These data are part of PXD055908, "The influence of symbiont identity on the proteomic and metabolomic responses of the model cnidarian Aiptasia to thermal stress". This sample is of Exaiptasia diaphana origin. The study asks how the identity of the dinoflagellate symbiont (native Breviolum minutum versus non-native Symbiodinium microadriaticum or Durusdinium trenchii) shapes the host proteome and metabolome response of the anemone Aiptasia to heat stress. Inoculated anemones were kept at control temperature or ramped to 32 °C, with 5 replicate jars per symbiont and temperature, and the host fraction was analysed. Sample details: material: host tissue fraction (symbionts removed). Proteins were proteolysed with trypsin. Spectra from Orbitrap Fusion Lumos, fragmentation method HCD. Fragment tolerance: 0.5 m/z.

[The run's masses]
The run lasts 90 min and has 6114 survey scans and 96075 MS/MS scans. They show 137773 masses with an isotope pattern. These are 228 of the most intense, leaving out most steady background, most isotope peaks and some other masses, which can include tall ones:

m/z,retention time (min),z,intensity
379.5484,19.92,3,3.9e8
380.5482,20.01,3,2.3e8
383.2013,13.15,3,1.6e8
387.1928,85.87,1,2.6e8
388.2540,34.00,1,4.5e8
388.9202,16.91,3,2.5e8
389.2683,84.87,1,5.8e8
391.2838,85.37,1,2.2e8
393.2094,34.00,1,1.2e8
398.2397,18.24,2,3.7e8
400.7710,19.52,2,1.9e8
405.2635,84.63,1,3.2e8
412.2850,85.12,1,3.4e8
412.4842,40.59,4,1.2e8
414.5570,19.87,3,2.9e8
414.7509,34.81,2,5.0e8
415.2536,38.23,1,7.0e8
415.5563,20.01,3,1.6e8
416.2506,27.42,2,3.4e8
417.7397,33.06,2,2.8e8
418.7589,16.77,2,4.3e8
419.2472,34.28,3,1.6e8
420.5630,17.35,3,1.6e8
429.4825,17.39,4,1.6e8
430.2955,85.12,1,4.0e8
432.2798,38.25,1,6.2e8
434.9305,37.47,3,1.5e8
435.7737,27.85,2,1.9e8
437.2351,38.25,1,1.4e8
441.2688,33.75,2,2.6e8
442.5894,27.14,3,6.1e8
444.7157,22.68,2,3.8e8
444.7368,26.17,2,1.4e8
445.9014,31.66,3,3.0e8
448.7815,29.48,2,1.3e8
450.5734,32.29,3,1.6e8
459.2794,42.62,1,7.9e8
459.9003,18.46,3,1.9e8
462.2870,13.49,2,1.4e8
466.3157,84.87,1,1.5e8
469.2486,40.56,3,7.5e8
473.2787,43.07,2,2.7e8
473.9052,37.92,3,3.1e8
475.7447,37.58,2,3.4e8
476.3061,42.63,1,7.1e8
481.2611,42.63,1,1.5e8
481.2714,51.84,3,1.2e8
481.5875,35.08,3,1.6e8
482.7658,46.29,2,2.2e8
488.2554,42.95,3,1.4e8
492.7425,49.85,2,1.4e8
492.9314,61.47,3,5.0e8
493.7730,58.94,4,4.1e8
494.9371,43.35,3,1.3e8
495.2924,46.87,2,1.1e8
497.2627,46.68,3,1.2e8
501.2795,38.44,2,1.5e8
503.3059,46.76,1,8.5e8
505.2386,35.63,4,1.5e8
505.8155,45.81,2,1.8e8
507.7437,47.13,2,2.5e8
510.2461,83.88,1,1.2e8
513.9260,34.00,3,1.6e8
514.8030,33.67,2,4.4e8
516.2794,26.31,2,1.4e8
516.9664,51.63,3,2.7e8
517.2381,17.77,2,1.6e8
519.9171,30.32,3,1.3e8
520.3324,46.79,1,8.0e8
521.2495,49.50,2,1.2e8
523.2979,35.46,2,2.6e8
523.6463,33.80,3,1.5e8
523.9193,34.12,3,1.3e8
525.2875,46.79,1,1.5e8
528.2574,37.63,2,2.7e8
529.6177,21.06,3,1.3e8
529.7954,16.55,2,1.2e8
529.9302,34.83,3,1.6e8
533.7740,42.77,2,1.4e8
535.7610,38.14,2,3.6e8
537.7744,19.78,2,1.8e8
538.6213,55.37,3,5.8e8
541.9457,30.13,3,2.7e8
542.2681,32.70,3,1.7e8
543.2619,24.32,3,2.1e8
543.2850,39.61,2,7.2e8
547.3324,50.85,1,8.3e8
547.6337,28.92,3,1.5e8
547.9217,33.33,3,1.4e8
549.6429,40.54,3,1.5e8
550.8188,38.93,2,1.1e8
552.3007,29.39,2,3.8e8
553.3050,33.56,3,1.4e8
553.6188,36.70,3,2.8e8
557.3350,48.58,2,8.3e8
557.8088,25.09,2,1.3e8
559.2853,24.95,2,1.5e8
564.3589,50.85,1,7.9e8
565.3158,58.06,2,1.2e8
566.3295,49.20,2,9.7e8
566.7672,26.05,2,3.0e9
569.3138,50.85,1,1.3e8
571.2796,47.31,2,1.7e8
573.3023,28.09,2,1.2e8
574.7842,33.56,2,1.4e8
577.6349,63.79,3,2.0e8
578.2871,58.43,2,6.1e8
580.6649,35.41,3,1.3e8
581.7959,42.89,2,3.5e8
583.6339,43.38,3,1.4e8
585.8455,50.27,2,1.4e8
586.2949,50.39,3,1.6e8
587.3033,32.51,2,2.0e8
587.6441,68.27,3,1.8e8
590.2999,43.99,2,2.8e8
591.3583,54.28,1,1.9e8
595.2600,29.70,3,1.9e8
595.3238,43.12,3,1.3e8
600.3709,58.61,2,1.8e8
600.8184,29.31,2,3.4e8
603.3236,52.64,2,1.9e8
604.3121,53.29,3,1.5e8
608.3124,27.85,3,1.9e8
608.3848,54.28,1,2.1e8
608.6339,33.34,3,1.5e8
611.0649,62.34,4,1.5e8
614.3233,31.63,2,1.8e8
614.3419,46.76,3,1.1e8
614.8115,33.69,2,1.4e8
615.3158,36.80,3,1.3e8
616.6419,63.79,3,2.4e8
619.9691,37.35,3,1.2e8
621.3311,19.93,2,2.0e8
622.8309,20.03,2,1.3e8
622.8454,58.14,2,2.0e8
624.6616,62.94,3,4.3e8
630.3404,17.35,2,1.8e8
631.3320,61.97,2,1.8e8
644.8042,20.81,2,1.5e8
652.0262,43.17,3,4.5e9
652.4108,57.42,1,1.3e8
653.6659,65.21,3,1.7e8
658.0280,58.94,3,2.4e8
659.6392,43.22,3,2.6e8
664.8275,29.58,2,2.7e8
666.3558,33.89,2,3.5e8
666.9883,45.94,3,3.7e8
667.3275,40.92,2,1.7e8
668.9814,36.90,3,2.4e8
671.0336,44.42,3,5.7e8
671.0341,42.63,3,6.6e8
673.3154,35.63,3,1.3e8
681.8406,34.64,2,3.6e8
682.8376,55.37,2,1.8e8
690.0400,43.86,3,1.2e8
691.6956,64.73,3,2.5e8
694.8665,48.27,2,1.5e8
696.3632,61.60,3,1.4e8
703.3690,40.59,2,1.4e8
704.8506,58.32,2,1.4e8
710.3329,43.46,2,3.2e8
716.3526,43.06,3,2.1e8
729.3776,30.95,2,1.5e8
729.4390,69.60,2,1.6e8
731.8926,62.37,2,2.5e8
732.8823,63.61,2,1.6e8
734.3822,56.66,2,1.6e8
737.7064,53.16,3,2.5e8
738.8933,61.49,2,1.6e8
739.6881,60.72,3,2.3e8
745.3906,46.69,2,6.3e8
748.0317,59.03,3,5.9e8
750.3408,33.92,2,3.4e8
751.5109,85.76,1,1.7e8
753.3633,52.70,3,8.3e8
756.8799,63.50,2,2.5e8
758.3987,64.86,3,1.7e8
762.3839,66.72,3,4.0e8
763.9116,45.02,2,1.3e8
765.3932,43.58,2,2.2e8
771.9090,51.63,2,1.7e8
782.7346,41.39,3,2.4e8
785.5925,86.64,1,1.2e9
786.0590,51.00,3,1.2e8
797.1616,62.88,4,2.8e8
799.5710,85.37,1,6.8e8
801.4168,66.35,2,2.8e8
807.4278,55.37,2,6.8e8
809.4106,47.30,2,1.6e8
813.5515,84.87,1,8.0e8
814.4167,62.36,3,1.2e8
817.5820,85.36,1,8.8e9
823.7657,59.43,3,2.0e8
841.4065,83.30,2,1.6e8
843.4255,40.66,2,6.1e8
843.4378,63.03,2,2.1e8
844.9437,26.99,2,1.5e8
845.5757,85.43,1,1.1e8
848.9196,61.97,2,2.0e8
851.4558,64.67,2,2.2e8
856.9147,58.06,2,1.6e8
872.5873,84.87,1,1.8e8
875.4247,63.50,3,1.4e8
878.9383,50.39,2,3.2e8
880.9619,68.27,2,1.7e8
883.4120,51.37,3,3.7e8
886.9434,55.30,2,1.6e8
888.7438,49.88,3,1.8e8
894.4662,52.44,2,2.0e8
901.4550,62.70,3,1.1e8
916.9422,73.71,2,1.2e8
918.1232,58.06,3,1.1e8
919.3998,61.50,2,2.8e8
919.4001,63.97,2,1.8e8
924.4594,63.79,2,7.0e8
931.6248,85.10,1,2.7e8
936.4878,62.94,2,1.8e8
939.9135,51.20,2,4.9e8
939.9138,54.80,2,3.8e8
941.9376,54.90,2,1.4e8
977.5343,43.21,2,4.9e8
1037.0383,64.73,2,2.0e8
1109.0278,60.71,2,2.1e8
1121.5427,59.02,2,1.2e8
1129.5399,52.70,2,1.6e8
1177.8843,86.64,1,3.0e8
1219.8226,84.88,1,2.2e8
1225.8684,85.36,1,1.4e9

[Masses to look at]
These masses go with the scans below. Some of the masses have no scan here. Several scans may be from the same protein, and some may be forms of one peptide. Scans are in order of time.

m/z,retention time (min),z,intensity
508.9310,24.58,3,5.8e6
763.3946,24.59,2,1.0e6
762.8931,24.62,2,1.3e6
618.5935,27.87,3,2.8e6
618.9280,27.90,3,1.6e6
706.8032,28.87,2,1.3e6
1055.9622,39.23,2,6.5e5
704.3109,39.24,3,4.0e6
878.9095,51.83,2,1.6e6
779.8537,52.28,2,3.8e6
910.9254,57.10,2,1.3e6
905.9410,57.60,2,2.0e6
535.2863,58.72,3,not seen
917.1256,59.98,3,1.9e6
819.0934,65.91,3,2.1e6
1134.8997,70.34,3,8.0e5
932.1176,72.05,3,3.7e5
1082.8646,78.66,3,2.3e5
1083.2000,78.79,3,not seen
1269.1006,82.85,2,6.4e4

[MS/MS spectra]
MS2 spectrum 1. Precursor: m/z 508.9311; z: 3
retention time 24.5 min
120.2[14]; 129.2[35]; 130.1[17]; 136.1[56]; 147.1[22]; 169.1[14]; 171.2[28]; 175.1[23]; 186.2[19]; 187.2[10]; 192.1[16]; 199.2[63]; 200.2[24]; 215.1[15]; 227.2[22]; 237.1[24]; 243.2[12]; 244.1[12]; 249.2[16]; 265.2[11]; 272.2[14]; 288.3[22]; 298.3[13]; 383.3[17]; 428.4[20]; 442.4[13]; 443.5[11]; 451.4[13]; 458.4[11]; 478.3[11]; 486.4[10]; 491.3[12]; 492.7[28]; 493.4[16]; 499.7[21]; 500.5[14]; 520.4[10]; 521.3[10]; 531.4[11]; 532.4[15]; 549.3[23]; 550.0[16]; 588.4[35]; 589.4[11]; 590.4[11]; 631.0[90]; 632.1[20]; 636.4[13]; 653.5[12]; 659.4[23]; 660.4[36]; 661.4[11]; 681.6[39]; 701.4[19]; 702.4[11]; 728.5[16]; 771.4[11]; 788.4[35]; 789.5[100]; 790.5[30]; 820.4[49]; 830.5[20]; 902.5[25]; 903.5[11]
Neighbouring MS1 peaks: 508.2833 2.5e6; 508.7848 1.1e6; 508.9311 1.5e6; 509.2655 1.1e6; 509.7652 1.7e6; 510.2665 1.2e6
Interpreted peaks:
y1 +R 175.1
y2 +P 272.2
y6 653.5
y9^2 +ETT 492.7
y11^2 +YI 631.0
y12^2 +T 681.6
b2 +YT 265.2
b6 771.4
a2 237.1
y8^2 or y3 428.4
y10^2 or b10^2 549.3
Imm-Y 136.1
Putative peptide: YTYIETTGPARPR
Match confidence: 0.99
Source protein: Uncharacterized protein (A0A913X7I8)

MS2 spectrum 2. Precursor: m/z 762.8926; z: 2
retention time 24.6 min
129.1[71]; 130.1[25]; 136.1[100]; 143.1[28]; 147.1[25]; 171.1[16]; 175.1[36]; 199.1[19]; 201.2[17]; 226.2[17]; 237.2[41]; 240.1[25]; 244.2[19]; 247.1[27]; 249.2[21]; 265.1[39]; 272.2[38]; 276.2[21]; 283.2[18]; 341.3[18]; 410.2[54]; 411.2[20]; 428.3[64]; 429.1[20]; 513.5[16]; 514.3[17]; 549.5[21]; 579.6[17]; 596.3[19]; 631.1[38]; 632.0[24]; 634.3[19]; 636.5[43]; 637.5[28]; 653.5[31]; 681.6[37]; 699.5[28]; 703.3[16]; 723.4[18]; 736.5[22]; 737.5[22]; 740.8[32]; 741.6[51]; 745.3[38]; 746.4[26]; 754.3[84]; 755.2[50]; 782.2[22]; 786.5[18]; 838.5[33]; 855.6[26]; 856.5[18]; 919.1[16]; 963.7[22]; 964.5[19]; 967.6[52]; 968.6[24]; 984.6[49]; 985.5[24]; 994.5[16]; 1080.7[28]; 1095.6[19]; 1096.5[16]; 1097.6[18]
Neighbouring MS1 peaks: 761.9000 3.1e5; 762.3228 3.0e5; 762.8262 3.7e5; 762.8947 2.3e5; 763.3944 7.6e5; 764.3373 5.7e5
The same neutral mass as scan 1, in a different charge state and at about the same time. Shared peaks include that scan's b2, y1, y2, y6, y11^2 and y12^2.
Interpreted peaks:
y1 +R 175.1
y2 +P 272.2
y5 +PAR 596.3
y6 +G 653.5
y8 +TT 855.6
y9 +E 984.6
y10 +I 1097.6
y10^2 549.5
y11^2 +Y 631.1
y12^2 +T 681.6
b2 +YT 265.1
b2-H2O 247.1
a2 237.2
b3-H2O or y3-H2O 410.2
y3 or b3 428.3
y8+i 856.5
y9+i 985.5
Putative peptide: YTYIETTGPARPR
Match confidence: 0.99
Source protein: Uncharacterized protein (A0A913X7I8)

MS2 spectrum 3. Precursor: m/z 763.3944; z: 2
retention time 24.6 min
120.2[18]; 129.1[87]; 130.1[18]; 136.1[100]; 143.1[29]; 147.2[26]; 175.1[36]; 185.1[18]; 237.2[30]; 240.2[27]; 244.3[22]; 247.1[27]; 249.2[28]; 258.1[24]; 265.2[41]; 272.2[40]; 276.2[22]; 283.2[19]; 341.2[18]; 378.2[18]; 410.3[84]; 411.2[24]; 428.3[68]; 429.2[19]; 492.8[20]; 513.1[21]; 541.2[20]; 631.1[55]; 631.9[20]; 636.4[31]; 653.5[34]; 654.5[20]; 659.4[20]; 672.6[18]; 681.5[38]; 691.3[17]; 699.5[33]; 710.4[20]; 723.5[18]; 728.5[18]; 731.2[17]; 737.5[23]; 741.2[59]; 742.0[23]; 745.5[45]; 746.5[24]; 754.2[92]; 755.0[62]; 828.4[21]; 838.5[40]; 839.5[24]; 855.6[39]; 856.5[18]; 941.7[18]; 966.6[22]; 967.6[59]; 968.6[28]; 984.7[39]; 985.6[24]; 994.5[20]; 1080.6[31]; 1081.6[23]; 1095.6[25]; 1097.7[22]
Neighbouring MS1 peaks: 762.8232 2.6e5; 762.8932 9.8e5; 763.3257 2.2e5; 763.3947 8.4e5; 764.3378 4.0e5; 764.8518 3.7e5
Interpreted peaks:
y1 +R 175.1
y2 +P 272.2
y6 653.5
y8 +TT 855.6
y9 +E 984.7
y9^2 492.8
y11^2 +YI 631.1
y12^2 +T 681.5
b2 +YT 265.2
b4 +YI 541.2
y7-NH3 737.5
y9-H2O 966.6
b2-H2O 247.1
a2 237.2
y3-H2O or b3-H2O 410.3
y3 or b3 428.3
y10 or b10 1097.7
parent-H2O^2 754.2
y8+i 856.5
y9+i 985.6
Putative peptide: YTYIETTGPARPR via the M+1 peak
Match confidence: 0.99
Source protein: Uncharacterized protein (A0A913X7I8)

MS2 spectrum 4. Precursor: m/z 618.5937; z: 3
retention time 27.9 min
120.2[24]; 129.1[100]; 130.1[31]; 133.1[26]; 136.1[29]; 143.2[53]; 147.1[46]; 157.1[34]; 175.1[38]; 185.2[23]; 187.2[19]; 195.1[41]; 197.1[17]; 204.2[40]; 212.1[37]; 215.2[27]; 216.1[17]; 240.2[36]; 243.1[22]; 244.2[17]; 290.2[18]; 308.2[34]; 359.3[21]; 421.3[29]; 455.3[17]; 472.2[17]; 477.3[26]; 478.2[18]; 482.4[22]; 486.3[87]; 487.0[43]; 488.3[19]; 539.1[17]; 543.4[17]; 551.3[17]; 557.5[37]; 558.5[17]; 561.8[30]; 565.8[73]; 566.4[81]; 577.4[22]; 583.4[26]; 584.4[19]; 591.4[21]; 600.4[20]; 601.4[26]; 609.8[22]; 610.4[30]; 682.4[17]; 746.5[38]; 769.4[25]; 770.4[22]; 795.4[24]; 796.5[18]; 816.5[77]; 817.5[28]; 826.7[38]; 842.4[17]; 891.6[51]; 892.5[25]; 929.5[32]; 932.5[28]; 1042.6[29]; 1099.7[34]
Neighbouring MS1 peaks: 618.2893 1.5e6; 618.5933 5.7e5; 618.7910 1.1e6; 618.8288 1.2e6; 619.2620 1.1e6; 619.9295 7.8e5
Interpreted peaks:
y1 +K 147.1
y4 +C[Carbamidomethyl]AV 477.3
y7 +YYE 932.5
y10^2 +ASK 609.8
y13^2 +SGE 746.5
y14^2 +C[Carbamidomethyl] 826.7
b10^2 543.4
y1-H2O 129.1
a2 175.1
y6 or b13^2 769.4
Imm-Y 136.1
Putative peptide: SDC[Carbamidomethyl]SGEASKYYEC[Carbamidomethyl]AVK
Match confidence: 0.90
Source protein: Uncharacterized protein (A0A913XHW1)

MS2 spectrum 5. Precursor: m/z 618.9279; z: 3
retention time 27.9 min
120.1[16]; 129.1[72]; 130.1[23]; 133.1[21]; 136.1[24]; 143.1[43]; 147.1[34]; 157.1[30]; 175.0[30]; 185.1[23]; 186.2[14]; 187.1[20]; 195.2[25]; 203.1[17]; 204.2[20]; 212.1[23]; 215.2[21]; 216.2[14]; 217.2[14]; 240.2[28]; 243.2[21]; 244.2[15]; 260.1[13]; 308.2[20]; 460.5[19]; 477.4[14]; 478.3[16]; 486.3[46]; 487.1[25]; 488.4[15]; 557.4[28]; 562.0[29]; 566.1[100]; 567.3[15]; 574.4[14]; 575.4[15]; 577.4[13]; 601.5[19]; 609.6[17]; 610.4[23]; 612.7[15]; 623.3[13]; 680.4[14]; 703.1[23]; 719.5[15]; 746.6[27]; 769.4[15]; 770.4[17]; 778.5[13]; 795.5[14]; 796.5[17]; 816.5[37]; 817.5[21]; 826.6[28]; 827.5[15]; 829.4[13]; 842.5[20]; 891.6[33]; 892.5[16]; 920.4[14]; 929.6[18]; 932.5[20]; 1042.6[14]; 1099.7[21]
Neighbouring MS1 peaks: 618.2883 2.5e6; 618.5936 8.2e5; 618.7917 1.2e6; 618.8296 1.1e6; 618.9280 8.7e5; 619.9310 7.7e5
Interpreted peaks:
y1 +K 147.1
y4 +C[Carbamidomethyl]AV 477.4
y7 +YYE 932.5
y9^2 +SK 574.4
y12^2 +GEA 703.1
y13^2 +S 746.6
y14^2 +C[Carbamidomethyl] 826.6
b2 +SD 203.1
y1-H2O 129.1
b2-H2O 185.1
b12-H2O^2 680.4
a2 175.0
y6 or b13^2 769.4
parent-H2O^3 612.7
Imm-Y 136.1
Putative peptide: SDC[Carbamidomethyl]SGEASKYYEC[Carbamidomethyl]AVK via the M+1 peak
Match confidence: 0.99
Source protein: Uncharacterized protein (A0A913XHW1)

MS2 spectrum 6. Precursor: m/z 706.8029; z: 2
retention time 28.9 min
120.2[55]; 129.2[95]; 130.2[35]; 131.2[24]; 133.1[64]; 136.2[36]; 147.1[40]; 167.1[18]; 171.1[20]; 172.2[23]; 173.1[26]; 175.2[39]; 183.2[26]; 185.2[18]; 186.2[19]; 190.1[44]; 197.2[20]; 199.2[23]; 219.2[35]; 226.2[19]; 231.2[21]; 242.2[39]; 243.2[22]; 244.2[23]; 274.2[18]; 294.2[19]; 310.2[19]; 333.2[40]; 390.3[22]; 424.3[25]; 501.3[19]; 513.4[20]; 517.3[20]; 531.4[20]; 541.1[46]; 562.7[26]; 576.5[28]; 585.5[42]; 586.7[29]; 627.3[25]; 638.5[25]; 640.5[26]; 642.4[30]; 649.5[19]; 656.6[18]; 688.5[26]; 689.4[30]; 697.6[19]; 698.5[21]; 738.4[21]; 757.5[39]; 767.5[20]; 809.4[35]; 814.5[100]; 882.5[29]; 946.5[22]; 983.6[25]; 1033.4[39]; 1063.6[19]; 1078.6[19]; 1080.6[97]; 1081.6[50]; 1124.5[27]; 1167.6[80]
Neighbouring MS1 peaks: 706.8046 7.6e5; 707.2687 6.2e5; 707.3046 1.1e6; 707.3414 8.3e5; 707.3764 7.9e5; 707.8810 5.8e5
Interpreted peaks:
y1 +K 147.1
y2 +Y 310.2
y3 +N 424.3
y5 +TL 638.5
y6 +E 767.5
y7 +D 882.5
y8 +T 983.6
y9 +P 1080.6
y9^2 541.1
y11^2 +GC[Carbamidomethyl] 649.5
b2 +DG 173.1
b3 +C[Carbamidomethyl] 333.2
b5 +PT 531.4
y1-H2O 129.2
y9-NH3 1063.6
b5-H2O 513.4
Imm-Y 136.2
y9+i 1081.6
Putative peptide: DGC[Carbamidomethyl]PTDETLNYK
Match confidence: 0.99
Source protein: ZP domain-containing protein (A0A913X4H4)

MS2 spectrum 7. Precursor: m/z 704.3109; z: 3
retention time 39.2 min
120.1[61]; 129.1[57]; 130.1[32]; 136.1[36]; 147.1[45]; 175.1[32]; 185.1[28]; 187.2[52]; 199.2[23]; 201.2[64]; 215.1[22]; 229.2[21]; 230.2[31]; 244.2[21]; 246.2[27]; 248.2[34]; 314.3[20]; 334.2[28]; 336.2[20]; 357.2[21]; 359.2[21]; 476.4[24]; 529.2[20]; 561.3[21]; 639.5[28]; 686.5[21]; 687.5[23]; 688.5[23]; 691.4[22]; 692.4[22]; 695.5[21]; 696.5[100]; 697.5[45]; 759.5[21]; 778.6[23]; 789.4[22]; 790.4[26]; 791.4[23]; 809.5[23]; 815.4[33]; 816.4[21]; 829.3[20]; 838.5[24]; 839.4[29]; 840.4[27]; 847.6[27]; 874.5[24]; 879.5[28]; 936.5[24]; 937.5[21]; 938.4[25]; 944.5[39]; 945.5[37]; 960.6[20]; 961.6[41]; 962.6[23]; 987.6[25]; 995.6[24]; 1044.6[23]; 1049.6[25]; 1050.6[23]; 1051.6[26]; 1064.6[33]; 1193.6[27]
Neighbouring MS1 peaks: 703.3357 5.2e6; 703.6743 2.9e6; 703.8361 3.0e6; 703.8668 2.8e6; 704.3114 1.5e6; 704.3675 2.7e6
Interpreted peaks:
y1 +K 147.1
y2 +T 248.2
y4 +DI 476.4
y5 +Y 639.5
y6 +G 696.5
y7 +L 809.5
b8 815.4
b9 +E 944.5
y1-H2O 129.1
Imm-Y 136.1
y6+i 697.5
b8+i 816.4
Putative peptide: LYHDDGGGEEDNLGYDITK
Match confidence: 0.99
Source protein: Uncharacterized protein (A0A913X7I8)

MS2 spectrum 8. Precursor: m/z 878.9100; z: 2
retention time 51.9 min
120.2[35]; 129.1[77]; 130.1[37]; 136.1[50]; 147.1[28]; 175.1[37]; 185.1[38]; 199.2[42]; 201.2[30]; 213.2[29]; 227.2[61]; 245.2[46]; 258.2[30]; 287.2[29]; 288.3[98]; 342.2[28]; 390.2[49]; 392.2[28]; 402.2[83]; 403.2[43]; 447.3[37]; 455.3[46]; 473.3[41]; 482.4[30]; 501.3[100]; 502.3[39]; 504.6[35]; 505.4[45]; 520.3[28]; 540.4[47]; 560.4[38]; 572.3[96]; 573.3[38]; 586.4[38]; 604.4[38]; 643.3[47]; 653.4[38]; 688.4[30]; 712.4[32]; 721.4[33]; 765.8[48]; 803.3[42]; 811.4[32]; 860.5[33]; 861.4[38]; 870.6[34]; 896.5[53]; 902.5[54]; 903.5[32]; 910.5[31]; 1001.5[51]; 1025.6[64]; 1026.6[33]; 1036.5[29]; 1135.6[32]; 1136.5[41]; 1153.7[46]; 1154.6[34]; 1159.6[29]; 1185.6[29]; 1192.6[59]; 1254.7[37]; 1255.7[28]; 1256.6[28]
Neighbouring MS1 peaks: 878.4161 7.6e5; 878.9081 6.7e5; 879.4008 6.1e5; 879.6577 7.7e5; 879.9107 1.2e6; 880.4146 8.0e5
Interpreted peaks:
y1 +R 175.1
y2 +L 288.3
y4 +HD 540.4
y5 +L 653.4
y7 +NE 896.5
y8 +E 1025.6
y9 +Q 1153.7
y10 +T 1254.7
b3 +[Gln->pyro-Glu]-QYD 390.2
b5 +LT 604.4
b7 +QE 861.4
b2-NH3 258.2
b5-H2O 586.4
Imm-Y 136.1
y8+i 1026.6
y9+i 1154.6
y10+i 1255.7
Putative peptide: [Gln->pyro-Glu]-QYDLTQENELHDLR
Match confidence: 0.99
Source protein: Dynamin-like GTPase OPA1, mitochondrial (A0A913X0W7)

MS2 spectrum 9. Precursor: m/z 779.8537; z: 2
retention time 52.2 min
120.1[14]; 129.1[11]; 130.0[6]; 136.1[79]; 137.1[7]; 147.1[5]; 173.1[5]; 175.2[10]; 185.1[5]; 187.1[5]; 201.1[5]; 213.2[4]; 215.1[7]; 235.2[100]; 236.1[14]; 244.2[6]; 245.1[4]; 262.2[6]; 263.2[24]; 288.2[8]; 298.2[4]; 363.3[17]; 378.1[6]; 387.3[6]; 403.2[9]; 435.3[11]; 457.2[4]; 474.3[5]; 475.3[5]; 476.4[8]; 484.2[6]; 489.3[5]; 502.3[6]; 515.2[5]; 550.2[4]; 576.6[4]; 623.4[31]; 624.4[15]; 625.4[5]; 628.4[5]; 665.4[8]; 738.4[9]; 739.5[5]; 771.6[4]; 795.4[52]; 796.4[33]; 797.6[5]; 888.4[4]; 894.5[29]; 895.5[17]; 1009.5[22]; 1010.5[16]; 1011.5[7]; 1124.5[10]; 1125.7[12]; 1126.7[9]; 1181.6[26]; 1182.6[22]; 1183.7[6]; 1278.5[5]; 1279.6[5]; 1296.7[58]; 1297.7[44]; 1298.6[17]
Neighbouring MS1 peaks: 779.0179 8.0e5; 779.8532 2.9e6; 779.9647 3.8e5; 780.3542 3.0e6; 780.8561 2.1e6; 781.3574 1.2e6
Interpreted peaks:
y1 +R 175.2
y2 +S 262.2
y3 +T 363.3
y4 +I 476.4
y5 +F 623.4
y6 +D 738.4
y7 +G 795.4
y8 +V 894.5
y9 +D 1009.5
y10 +D 1124.5
y11 +G 1181.6
y12 +D 1296.7
b2 +YV 263.2
b3 +D 378.1
b4 +G 435.3
b5 +D 550.2
b6 +D 665.4
y2-H2O 244.2
a2 235.2
Imm-F 120.1
y5+i 624.4
y6+i 739.5
y7+i 796.4
y8+i 895.5
y9+i 1010.5
y11+i 1182.6
Putative peptide: YVDGDDVGDFITSR
Match confidence: 0.99
Source protein: Uncharacterized protein (A0A913X7I8)

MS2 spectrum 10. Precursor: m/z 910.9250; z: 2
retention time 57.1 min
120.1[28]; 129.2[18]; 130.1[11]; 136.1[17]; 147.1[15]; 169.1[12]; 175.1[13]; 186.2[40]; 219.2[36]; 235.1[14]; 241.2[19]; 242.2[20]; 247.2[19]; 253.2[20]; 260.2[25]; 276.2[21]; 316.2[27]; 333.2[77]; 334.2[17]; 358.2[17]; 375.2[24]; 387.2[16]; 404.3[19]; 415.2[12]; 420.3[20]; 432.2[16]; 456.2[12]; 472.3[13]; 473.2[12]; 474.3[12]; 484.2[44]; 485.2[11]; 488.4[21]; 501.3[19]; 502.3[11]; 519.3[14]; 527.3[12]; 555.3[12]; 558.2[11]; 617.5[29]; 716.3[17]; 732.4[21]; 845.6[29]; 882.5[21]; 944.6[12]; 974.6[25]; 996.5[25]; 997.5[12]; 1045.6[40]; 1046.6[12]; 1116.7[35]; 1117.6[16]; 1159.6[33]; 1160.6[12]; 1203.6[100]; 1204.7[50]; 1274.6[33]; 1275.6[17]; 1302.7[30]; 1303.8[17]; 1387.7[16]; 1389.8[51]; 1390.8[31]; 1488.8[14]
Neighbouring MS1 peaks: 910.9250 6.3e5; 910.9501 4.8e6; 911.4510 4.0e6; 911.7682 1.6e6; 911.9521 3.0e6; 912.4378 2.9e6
Interpreted peaks:
y1 +R 175.1
y2 +T 276.2
y4 +GS 420.3
y8 882.5
y10 +YN 1159.6
y11 +D 1274.6
y12 +L 1387.7
a5 519.3
y9 or b9 996.5
Imm-F 120.1
Imm-Y 136.1
y10+i 1160.6
y11+i 1275.6
Putative peptide: ASFQLDYNGYELGSTR
Match confidence: 0.90
Source protein: Uncharacterized protein (A0A913X7I8)

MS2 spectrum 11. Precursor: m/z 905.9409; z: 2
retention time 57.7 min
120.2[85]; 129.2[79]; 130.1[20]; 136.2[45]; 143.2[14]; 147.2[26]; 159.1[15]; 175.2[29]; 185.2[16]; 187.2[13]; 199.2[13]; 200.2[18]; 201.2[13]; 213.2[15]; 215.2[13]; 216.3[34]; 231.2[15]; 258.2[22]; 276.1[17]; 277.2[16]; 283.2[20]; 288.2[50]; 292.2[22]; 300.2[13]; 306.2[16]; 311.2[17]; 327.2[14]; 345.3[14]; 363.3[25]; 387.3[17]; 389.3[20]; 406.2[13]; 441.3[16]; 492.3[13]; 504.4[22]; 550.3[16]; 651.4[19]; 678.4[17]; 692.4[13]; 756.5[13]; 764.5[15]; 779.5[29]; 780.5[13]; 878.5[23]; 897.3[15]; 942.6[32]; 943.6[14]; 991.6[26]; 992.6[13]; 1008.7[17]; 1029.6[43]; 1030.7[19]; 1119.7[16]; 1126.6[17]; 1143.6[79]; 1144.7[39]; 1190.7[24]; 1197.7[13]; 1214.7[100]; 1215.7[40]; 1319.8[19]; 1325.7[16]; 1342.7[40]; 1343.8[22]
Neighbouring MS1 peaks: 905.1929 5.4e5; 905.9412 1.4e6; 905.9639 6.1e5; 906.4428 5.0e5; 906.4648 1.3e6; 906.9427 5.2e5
Interpreted peaks:
y1 +R 175.2
y3 +LV 387.3
y4 +Y 550.3
y5 +Q 678.4
y6 +T 779.5
y7 +Y 942.6
y8 +S 1029.6
y9 +N 1143.6
y10 +A 1214.7
y11 +Q 1342.7
b2 +AS 159.1
b3 +F 306.2
y9-NH3 1126.6
y11-NH3 1325.7
b3-H2O 288.2
b6-NH3 651.4
a4 441.3
parent-H2O^2 897.3
Imm-F 120.2
Imm-Y 136.2
y6+i 780.5
y7+i 943.6
y8+i 1030.7
y9+i 1144.7
y10+i 1215.7
y11+i 1343.8
Putative peptide: ASFYQANSYTQYLVR
Match confidence: 0.99
Source protein: Uncharacterized protein (A0A913X7I8)

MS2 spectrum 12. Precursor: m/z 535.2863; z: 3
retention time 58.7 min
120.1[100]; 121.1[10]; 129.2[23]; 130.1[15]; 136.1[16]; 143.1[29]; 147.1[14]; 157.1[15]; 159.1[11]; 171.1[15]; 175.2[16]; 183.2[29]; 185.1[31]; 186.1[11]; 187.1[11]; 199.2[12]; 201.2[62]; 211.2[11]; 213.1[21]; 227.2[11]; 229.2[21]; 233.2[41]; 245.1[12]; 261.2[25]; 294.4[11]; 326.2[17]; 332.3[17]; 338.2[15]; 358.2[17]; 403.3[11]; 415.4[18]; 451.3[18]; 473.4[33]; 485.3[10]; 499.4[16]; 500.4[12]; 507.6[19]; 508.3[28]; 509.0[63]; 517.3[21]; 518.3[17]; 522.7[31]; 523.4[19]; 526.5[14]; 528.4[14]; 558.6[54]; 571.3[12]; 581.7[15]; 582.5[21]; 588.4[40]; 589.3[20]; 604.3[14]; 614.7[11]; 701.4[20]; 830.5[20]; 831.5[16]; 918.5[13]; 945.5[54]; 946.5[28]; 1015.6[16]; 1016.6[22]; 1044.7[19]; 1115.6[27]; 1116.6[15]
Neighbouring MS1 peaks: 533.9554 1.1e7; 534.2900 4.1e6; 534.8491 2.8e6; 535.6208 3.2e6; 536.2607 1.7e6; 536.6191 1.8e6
Interpreted peaks:
y1 +R 175.2
y2 +Y 338.2
y3 +I 451.3
y4 +H 588.4
y5 +I 701.4
y6 +E 830.5
y7 +D 945.5
y7^2 473.4
y8 +V 1044.7
y8^2 522.7
y9 +A 1115.6
y9^2 558.6
b2 +EV 229.2
b9 1016.6
b9^2 509.0
y1-H2O 157.1
y4-NH3 571.3
b2-H2O 211.2
b3-H2O 358.2
a2 201.2
Imm-F 120.1
Imm-Y 136.1
y4+i 589.3
y7+i 946.5
y9+i 1116.6
Putative peptide: EVFLAVDEIHIYR
Match confidence: 0.99
Source protein: Uncharacterized protein (A0A913X7I8)

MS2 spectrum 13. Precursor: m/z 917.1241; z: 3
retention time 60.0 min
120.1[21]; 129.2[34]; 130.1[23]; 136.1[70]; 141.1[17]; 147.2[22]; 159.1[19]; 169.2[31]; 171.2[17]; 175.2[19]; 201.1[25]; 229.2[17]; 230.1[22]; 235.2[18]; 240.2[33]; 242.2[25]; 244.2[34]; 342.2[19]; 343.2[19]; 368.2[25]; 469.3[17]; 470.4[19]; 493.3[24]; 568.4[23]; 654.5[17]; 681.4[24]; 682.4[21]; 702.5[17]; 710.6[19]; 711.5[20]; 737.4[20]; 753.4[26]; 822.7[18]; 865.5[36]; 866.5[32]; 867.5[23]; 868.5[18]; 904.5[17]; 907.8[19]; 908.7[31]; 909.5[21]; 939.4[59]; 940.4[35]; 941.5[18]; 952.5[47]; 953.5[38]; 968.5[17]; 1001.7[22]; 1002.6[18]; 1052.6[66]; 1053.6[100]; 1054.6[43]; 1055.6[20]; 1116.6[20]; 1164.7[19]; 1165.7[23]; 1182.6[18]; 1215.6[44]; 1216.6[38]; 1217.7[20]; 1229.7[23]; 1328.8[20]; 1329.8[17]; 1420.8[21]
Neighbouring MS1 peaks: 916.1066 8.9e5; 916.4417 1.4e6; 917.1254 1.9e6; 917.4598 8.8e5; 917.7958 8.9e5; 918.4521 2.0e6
Interpreted peaks:
y1 +K 147.2
y6 737.4
y8 +GA 865.5
y9 +S 952.5
y10 +T 1053.6
y14 1420.8
y21^2 1164.7
y22^3 +H 822.7
b5 568.4
b6 +I 681.4
b8 +EE 939.4
b8^2 470.4
b9 +I 1052.6
b10 +Y 1215.6
b11 +L 1328.8
y1-H2O 129.2
y2-H2O 230.1
b2-H2O 169.2
a2 159.1
Imm-F 120.1
Imm-Y 136.1
b8+i 940.4
y10+i 1054.6
b10+i 1216.6
b11+i 1329.8
Putative peptide: VSPHFIEEIYLPAAQTSGANNFNTK via the M+1 peak
Match confidence: 0.95
Source protein: Dynamin-like GTPase OPA1, mitochondrial (A0A913X0W7)

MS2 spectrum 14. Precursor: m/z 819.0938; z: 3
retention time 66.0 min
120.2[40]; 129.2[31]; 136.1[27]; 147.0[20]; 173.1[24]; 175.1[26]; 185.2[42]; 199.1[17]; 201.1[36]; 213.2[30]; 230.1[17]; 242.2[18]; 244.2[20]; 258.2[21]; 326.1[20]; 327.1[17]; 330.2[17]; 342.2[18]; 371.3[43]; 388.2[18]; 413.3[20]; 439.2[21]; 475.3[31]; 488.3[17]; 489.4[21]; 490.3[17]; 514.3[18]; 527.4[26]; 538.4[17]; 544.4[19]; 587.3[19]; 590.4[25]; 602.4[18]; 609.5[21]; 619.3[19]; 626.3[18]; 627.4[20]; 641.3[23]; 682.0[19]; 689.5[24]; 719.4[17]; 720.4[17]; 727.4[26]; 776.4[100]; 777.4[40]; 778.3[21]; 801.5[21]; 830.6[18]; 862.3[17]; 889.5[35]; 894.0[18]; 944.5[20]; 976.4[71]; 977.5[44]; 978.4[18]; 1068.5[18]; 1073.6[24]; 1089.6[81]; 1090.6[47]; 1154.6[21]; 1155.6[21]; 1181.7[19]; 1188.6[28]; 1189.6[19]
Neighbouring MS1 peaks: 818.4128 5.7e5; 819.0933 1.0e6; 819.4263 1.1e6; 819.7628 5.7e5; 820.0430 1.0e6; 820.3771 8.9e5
Interpreted peaks:
y1 +R 175.1
y3 +VN 388.2
y4 +S 475.3
y5 +D 590.4
y6 +E 719.4
y7 +G 776.4
y8 +I 889.5
y9 +S 976.4
y10 +I 1089.6
y11 +V 1188.6
b2 +IV 213.2
b3 +E 342.2
b4 +A 413.3
b5 +T 514.3
b6 +L 627.4
b11 1154.6
y3-NH3 371.3
a2 185.2
a8 801.5
y7+i 777.4
y9+i 977.5
y10+i 1090.6
y11+i 1189.6
Putative peptide: IVEATLSDPNNLVISIGEDSVNR
Match confidence: 0.99
Source protein: Uncharacterized protein (A0A913X7I8)

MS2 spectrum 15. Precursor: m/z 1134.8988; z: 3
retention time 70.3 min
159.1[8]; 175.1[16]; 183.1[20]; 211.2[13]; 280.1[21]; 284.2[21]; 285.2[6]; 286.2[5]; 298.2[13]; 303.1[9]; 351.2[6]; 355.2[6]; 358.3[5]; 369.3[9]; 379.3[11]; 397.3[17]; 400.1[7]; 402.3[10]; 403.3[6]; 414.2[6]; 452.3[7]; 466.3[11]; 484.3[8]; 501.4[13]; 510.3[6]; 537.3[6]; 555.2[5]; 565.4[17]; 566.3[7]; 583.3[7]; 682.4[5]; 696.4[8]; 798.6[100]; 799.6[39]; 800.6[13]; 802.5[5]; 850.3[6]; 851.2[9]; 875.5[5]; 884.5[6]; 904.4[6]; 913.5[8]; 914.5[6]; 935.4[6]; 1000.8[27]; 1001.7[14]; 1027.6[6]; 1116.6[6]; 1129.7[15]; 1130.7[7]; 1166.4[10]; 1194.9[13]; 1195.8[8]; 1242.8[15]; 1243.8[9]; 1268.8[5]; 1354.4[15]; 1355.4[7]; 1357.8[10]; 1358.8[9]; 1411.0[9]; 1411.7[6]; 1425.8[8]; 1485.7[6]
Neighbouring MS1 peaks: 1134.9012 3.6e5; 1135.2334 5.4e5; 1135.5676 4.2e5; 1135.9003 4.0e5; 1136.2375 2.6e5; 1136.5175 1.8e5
Interpreted peaks:
y1 +R 175.1
y2 +K 303.1
y3 +V 402.3
y4 +V 501.4
y6^2 +SI 351.2
y7 +P 798.6
y8 +D 913.5
y9 +S 1000.8
y10 +E 1129.7
y11 +L 1242.8
y12 +D 1357.8
y14 +GA 1485.7
y23^2 1166.4
y24^2 +G 1194.9
y27^2 +GDF 1354.4
y28^2 +L 1411.0
b3 +DAP 284.2
b4 +I 397.3
b5 +S 484.3
b6 +V 583.3
b7 +L 696.4
y13-NH3 1411.7
b4-H2O 379.3
b5-H2O 466.3
a2 159.1
a4 369.3
b6-H2O or y10^2 565.4
y7+i 799.6
y9+i 1001.7
y10+i 1130.7
y11+i 1243.8
y12+i 1358.8
Putative peptide: DAPISVLGDFGGC[Carbamidomethyl]ISGASVNGADLESDPSIVVKR
Match confidence: 0.99
Source protein: Uncharacterized protein (A0A913X7I8)

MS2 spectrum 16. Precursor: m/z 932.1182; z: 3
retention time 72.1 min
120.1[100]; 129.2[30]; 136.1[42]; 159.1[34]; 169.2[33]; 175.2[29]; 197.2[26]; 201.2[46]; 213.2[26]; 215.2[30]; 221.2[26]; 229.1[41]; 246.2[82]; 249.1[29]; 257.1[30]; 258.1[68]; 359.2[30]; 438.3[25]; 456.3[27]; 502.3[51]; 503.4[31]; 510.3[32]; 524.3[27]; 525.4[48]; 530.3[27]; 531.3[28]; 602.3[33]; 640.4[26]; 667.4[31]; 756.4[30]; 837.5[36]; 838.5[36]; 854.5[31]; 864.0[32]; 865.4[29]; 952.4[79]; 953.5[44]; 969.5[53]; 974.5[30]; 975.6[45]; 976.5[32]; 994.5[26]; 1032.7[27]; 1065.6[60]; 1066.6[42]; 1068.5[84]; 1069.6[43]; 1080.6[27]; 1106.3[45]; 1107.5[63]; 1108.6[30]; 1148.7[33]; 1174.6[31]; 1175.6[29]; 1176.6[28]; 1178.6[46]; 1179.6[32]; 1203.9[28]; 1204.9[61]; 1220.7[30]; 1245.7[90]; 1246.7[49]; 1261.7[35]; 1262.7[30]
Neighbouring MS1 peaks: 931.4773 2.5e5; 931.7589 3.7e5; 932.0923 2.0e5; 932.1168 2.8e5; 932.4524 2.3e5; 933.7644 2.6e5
Interpreted peaks:
y5 525.4
y8 +TEV 854.5
y9 +D 969.5
y10 +V 1068.5
y16^2 865.4
b2 +TR 258.1
b7 837.5
b8 +D 952.4
b9 +L 1065.6
b10 +I 1178.6
b11^2 +T 640.4
b15^2 864.0
b9-H2O^2 524.3
b11-H2O 1261.7
Imm-F 120.1
Imm-Y 136.1
b8+i 953.5
b9+i 1066.6
y10+i 1069.6
b10+i 1179.6
b11-H2O+i 1262.7
Putative peptide: TRYTADEDLITFSNVVDTEVFGSSK
Match confidence: 0.90
Source protein: ZP domain-containing protein (A0A913X4H4)

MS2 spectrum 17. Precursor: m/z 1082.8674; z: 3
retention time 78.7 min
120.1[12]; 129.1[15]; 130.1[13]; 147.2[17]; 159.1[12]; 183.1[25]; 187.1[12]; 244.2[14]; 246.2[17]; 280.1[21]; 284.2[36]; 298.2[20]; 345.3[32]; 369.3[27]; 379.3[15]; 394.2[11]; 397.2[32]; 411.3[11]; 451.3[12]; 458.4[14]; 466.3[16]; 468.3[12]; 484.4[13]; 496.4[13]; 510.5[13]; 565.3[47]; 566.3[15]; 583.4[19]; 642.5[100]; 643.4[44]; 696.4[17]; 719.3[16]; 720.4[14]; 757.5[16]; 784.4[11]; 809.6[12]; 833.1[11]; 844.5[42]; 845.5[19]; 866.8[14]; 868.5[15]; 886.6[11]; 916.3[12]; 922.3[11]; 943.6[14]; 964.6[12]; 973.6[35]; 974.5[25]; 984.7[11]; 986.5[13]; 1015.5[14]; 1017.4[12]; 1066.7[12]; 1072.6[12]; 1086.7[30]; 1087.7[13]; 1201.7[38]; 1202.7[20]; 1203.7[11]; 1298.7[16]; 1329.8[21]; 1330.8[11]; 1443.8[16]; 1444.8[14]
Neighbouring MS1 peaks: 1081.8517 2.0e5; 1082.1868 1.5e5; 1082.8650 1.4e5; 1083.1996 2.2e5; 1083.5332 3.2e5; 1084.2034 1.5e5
Compared with scan 15, this peptide measures about 156.09 Da lighter. Recurring here: that scan's b3, b4, b5, b6 and b7. Shifted by that mass: that scan's y2 to 147.2 (y1 here), y3 to 246.2 (y2 here), y4 to 345.3 (y3 here), y7 to 642.5 (y6 here), y8 to 757.5 (y7 here).
Interpreted peaks:
y1 +K 147.2
y2 +V 246.2
y3 +V 345.3
y4 +I 458.4
y6 +PS 642.5
y7 +D 757.5
y8 +S 844.5
y9 +E 973.6
y10 +L 1086.7
y11 +D 1201.7
y13 +GA 1329.8
y14 +N 1443.8
b2 +DA 187.1
b3 +P 284.2
b4 +I 397.2
b5 +S 484.4
b6 +V 583.4
b7 +L 696.4
b9 +GD 868.5
b10 +F 1015.5
b11 +G 1072.6
b17^2 809.6
y1-H2O 129.1
b5-H2O 466.3
a2 159.1
a4 369.3
b4-H2O or y7^2 379.3
b6-H2O or b12^2 565.3
Imm-F 120.1
y6+i 643.4
y8+i 845.5
y9+i 974.5
y10+i 1087.7
y11+i 1202.7
y13+i 1330.8
y14+i 1444.8
Putative peptide: DAPISVLGDFGGC[Carbamidomethyl]ISGASVNGADLESDPSIVVK
Match confidence: 0.98
Source protein: Uncharacterized protein (A0A913X7I8)

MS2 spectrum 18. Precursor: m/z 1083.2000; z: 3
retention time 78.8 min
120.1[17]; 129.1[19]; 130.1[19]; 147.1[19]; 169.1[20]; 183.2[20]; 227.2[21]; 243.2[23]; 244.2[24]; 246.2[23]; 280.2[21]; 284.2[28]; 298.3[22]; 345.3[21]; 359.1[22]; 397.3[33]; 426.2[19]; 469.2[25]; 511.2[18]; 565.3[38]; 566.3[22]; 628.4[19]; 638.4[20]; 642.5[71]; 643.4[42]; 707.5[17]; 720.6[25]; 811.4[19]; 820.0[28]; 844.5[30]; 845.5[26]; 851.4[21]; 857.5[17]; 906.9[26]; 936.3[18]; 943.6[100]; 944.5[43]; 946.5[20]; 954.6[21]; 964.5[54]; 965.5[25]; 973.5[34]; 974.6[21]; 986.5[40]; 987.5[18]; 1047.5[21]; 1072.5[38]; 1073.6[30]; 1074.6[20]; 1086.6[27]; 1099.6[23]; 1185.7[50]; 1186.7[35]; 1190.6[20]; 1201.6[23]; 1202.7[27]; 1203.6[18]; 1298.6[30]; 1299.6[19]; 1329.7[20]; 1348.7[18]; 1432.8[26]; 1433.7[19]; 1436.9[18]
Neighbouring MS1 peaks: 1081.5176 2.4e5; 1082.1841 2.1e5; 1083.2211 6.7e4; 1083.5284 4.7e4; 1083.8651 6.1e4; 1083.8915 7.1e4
Interpreted peaks:
y1 +K 147.1
y2 +V 246.2
y3 +V 345.3
y6 +PSI 642.5
y8 +SD 844.5
y9 +E 973.5
y10 +L 1086.6
y11 +D 1201.6
y13 +GA 1329.7
b3 +DAP 284.2
b4 +I 397.3
b11 1072.5
y1-H2O 129.1
y1-NH3 130.1
b2-H2O 169.1
b6-H2O or b12^2 565.3
y17^2 or b9-NH3 851.4
Imm-F 120.1
y9+i 974.6
b11+i 1073.6
Putative peptide: DAPISVLGDFGGC[Carbamidomethyl]ISGASVNGADLESDPSIVVK via the M+1 peak
Match confidence: 0.85
Next best: anything else (0.15)
Source protein: Uncharacterized protein (A0A913X7I8)

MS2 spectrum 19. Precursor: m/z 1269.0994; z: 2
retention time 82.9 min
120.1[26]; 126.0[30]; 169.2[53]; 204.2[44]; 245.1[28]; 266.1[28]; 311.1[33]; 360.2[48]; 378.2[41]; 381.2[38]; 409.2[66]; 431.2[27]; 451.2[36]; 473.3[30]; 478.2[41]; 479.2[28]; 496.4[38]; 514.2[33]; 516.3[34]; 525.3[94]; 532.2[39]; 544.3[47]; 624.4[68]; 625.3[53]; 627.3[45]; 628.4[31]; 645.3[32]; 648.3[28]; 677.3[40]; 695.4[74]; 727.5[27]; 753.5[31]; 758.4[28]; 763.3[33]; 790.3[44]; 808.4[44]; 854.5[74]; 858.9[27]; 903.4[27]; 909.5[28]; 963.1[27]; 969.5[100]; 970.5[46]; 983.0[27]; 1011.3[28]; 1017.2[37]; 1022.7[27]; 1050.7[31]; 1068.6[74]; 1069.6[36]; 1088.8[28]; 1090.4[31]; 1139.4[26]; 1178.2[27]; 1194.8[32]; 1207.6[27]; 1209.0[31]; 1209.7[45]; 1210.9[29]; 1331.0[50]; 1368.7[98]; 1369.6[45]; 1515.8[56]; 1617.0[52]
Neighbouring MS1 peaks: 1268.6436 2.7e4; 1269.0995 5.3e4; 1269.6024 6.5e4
Relative to scan 16, the neutral mass is about 257.15 Da lighter. The peaks in common include that scan's y5, y8, y9 and y10. Shifted by that mass: that scan's b8 to 695.4 (b6 here), b9 to 808.4 (b7 here).
Interpreted peaks:
y4 378.2
y5 +F 525.3
y6 +V 624.4
y7 +E 753.5
y8 +T 854.5
y9 +D 969.5
y10 +V 1068.6
y13 +SNV 1368.7
y14 +F 1515.8
y14^2 758.4
y15 +T 1617.0
b4 451.2
b6 +ED 695.4
b7 +L 808.4
b9 +IT 1022.7
b6-H2O 677.3
b7-H2O 790.3
b8-H2O 903.4
Imm-F 120.1
y9+i 970.5
y10+i 1069.6
y13+i 1369.6
Putative peptide: YTADEDLITFSNVVDTEVFGSSK
Match confidence: 0.99
Source protein: ZP domain-containing protein (A0A913X4H4)

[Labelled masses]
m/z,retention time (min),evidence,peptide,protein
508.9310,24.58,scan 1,YTYIETTGPARPR,Uncharacterized protein (A0A913X7I8)
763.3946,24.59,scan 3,YTYIETTGPARPR via the M+1 peak,Uncharacterized protein (A0A913X7I8)
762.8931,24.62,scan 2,YTYIETTGPARPR,Uncharacterized protein (A0A913X7I8)
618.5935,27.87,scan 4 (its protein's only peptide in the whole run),SDC[Carbamidomethyl]SGEASKYYEC[Carbamidomethyl]AVK,Uncharacterized protein (A0A913XHW1) (rests on one peptide)
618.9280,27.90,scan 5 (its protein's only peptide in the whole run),SDC[Carbamidomethyl]SGEASKYYEC[Carbamidomethyl]AVK via the M+1 peak,Uncharacterized protein (A0A913XHW1) (rests on one peptide)
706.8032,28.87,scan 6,DGC[Carbamidomethyl]PTDETLNYK,ZP domain-containing protein (A0A913X4H4)
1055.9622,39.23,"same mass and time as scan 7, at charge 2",LYHDDGGGEEDNLGYDITK,Uncharacterized protein (A0A913X7I8)
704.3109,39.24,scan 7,LYHDDGGGEEDNLGYDITK,Uncharacterized protein (A0A913X7I8)
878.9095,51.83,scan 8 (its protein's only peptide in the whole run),[Gln->pyro-Glu]-QYDLTQENELHDLR,"Dynamin-like GTPase OPA1, mitochondrial (A0A913X0W7) (rests on one peptide)"
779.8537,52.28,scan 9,YVDGDDVGDFITSR,Uncharacterized protein (A0A913X7I8)
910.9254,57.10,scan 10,ASFQLDYNGYELGSTR,Uncharacterized protein (A0A913X7I8)
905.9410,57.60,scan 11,ASFYQANSYTQYLVR,Uncharacterized protein (A0A913X7I8)
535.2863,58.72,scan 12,EVFLAVDEIHIYR,Uncharacterized protein (A0A913X7I8)
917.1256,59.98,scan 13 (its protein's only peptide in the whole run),VSPHFIEEIYLPAAQTSGANNFNTK via the M+1 peak,"Dynamin-like GTPase OPA1, mitochondrial (A0A913X0W7) (rests on one peptide)"
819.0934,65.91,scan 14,IVEATLSDPNNLVISIGEDSVNR,Uncharacterized protein (A0A913X7I8)
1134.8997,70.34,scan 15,DAPISVLGDFGGC[Carbamidomethyl]ISGASVNGADLESDPSIVVKR,Uncharacterized protein (A0A913X7I8)
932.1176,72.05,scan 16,TRYTADEDLITFSNVVDTEVFGSSK,ZP domain-containing protein (A0A913X4H4)
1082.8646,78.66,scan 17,DAPISVLGDFGGC[Carbamidomethyl]ISGASVNGADLESDPSIVVK,Uncharacterized protein (A0A913X7I8)
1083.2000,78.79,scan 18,DAPISVLGDFGGC[Carbamidomethyl]ISGASVNGADLESDPSIVVK via the M+1 peak,Uncharacterized protein (A0A913X7I8)
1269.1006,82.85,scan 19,YTADEDLITFSNVVDTEVFGSSK,ZP domain-containing protein (A0A913X4H4)

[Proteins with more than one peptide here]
- Scans 1, 2, 3, 7, 9, 10, 11, 12, 14, 15, 17 and 18: 9 peptides of Uncharacterized protein (A0A913X7I8). These scans cover residues 3844-3858, 3955-3970, 3996-4018, 4070-4103, 4208-4226, 4230-4242, 4285-4298 and 4305-4317 of its 4367 residues.
- Scans 6, 16 and 19: 3 peptides of ZP domain-containing protein (A0A913X4H4). These scans cover residues 86-110 and 221-232 of its 373 residues.
- Scans 8 and 13: 2 peptides of Dynamin-like GTPase OPA1, mitochondrial (A0A913X0W7). These scans cover residues 358-371 and 639-663 of its 974 residues.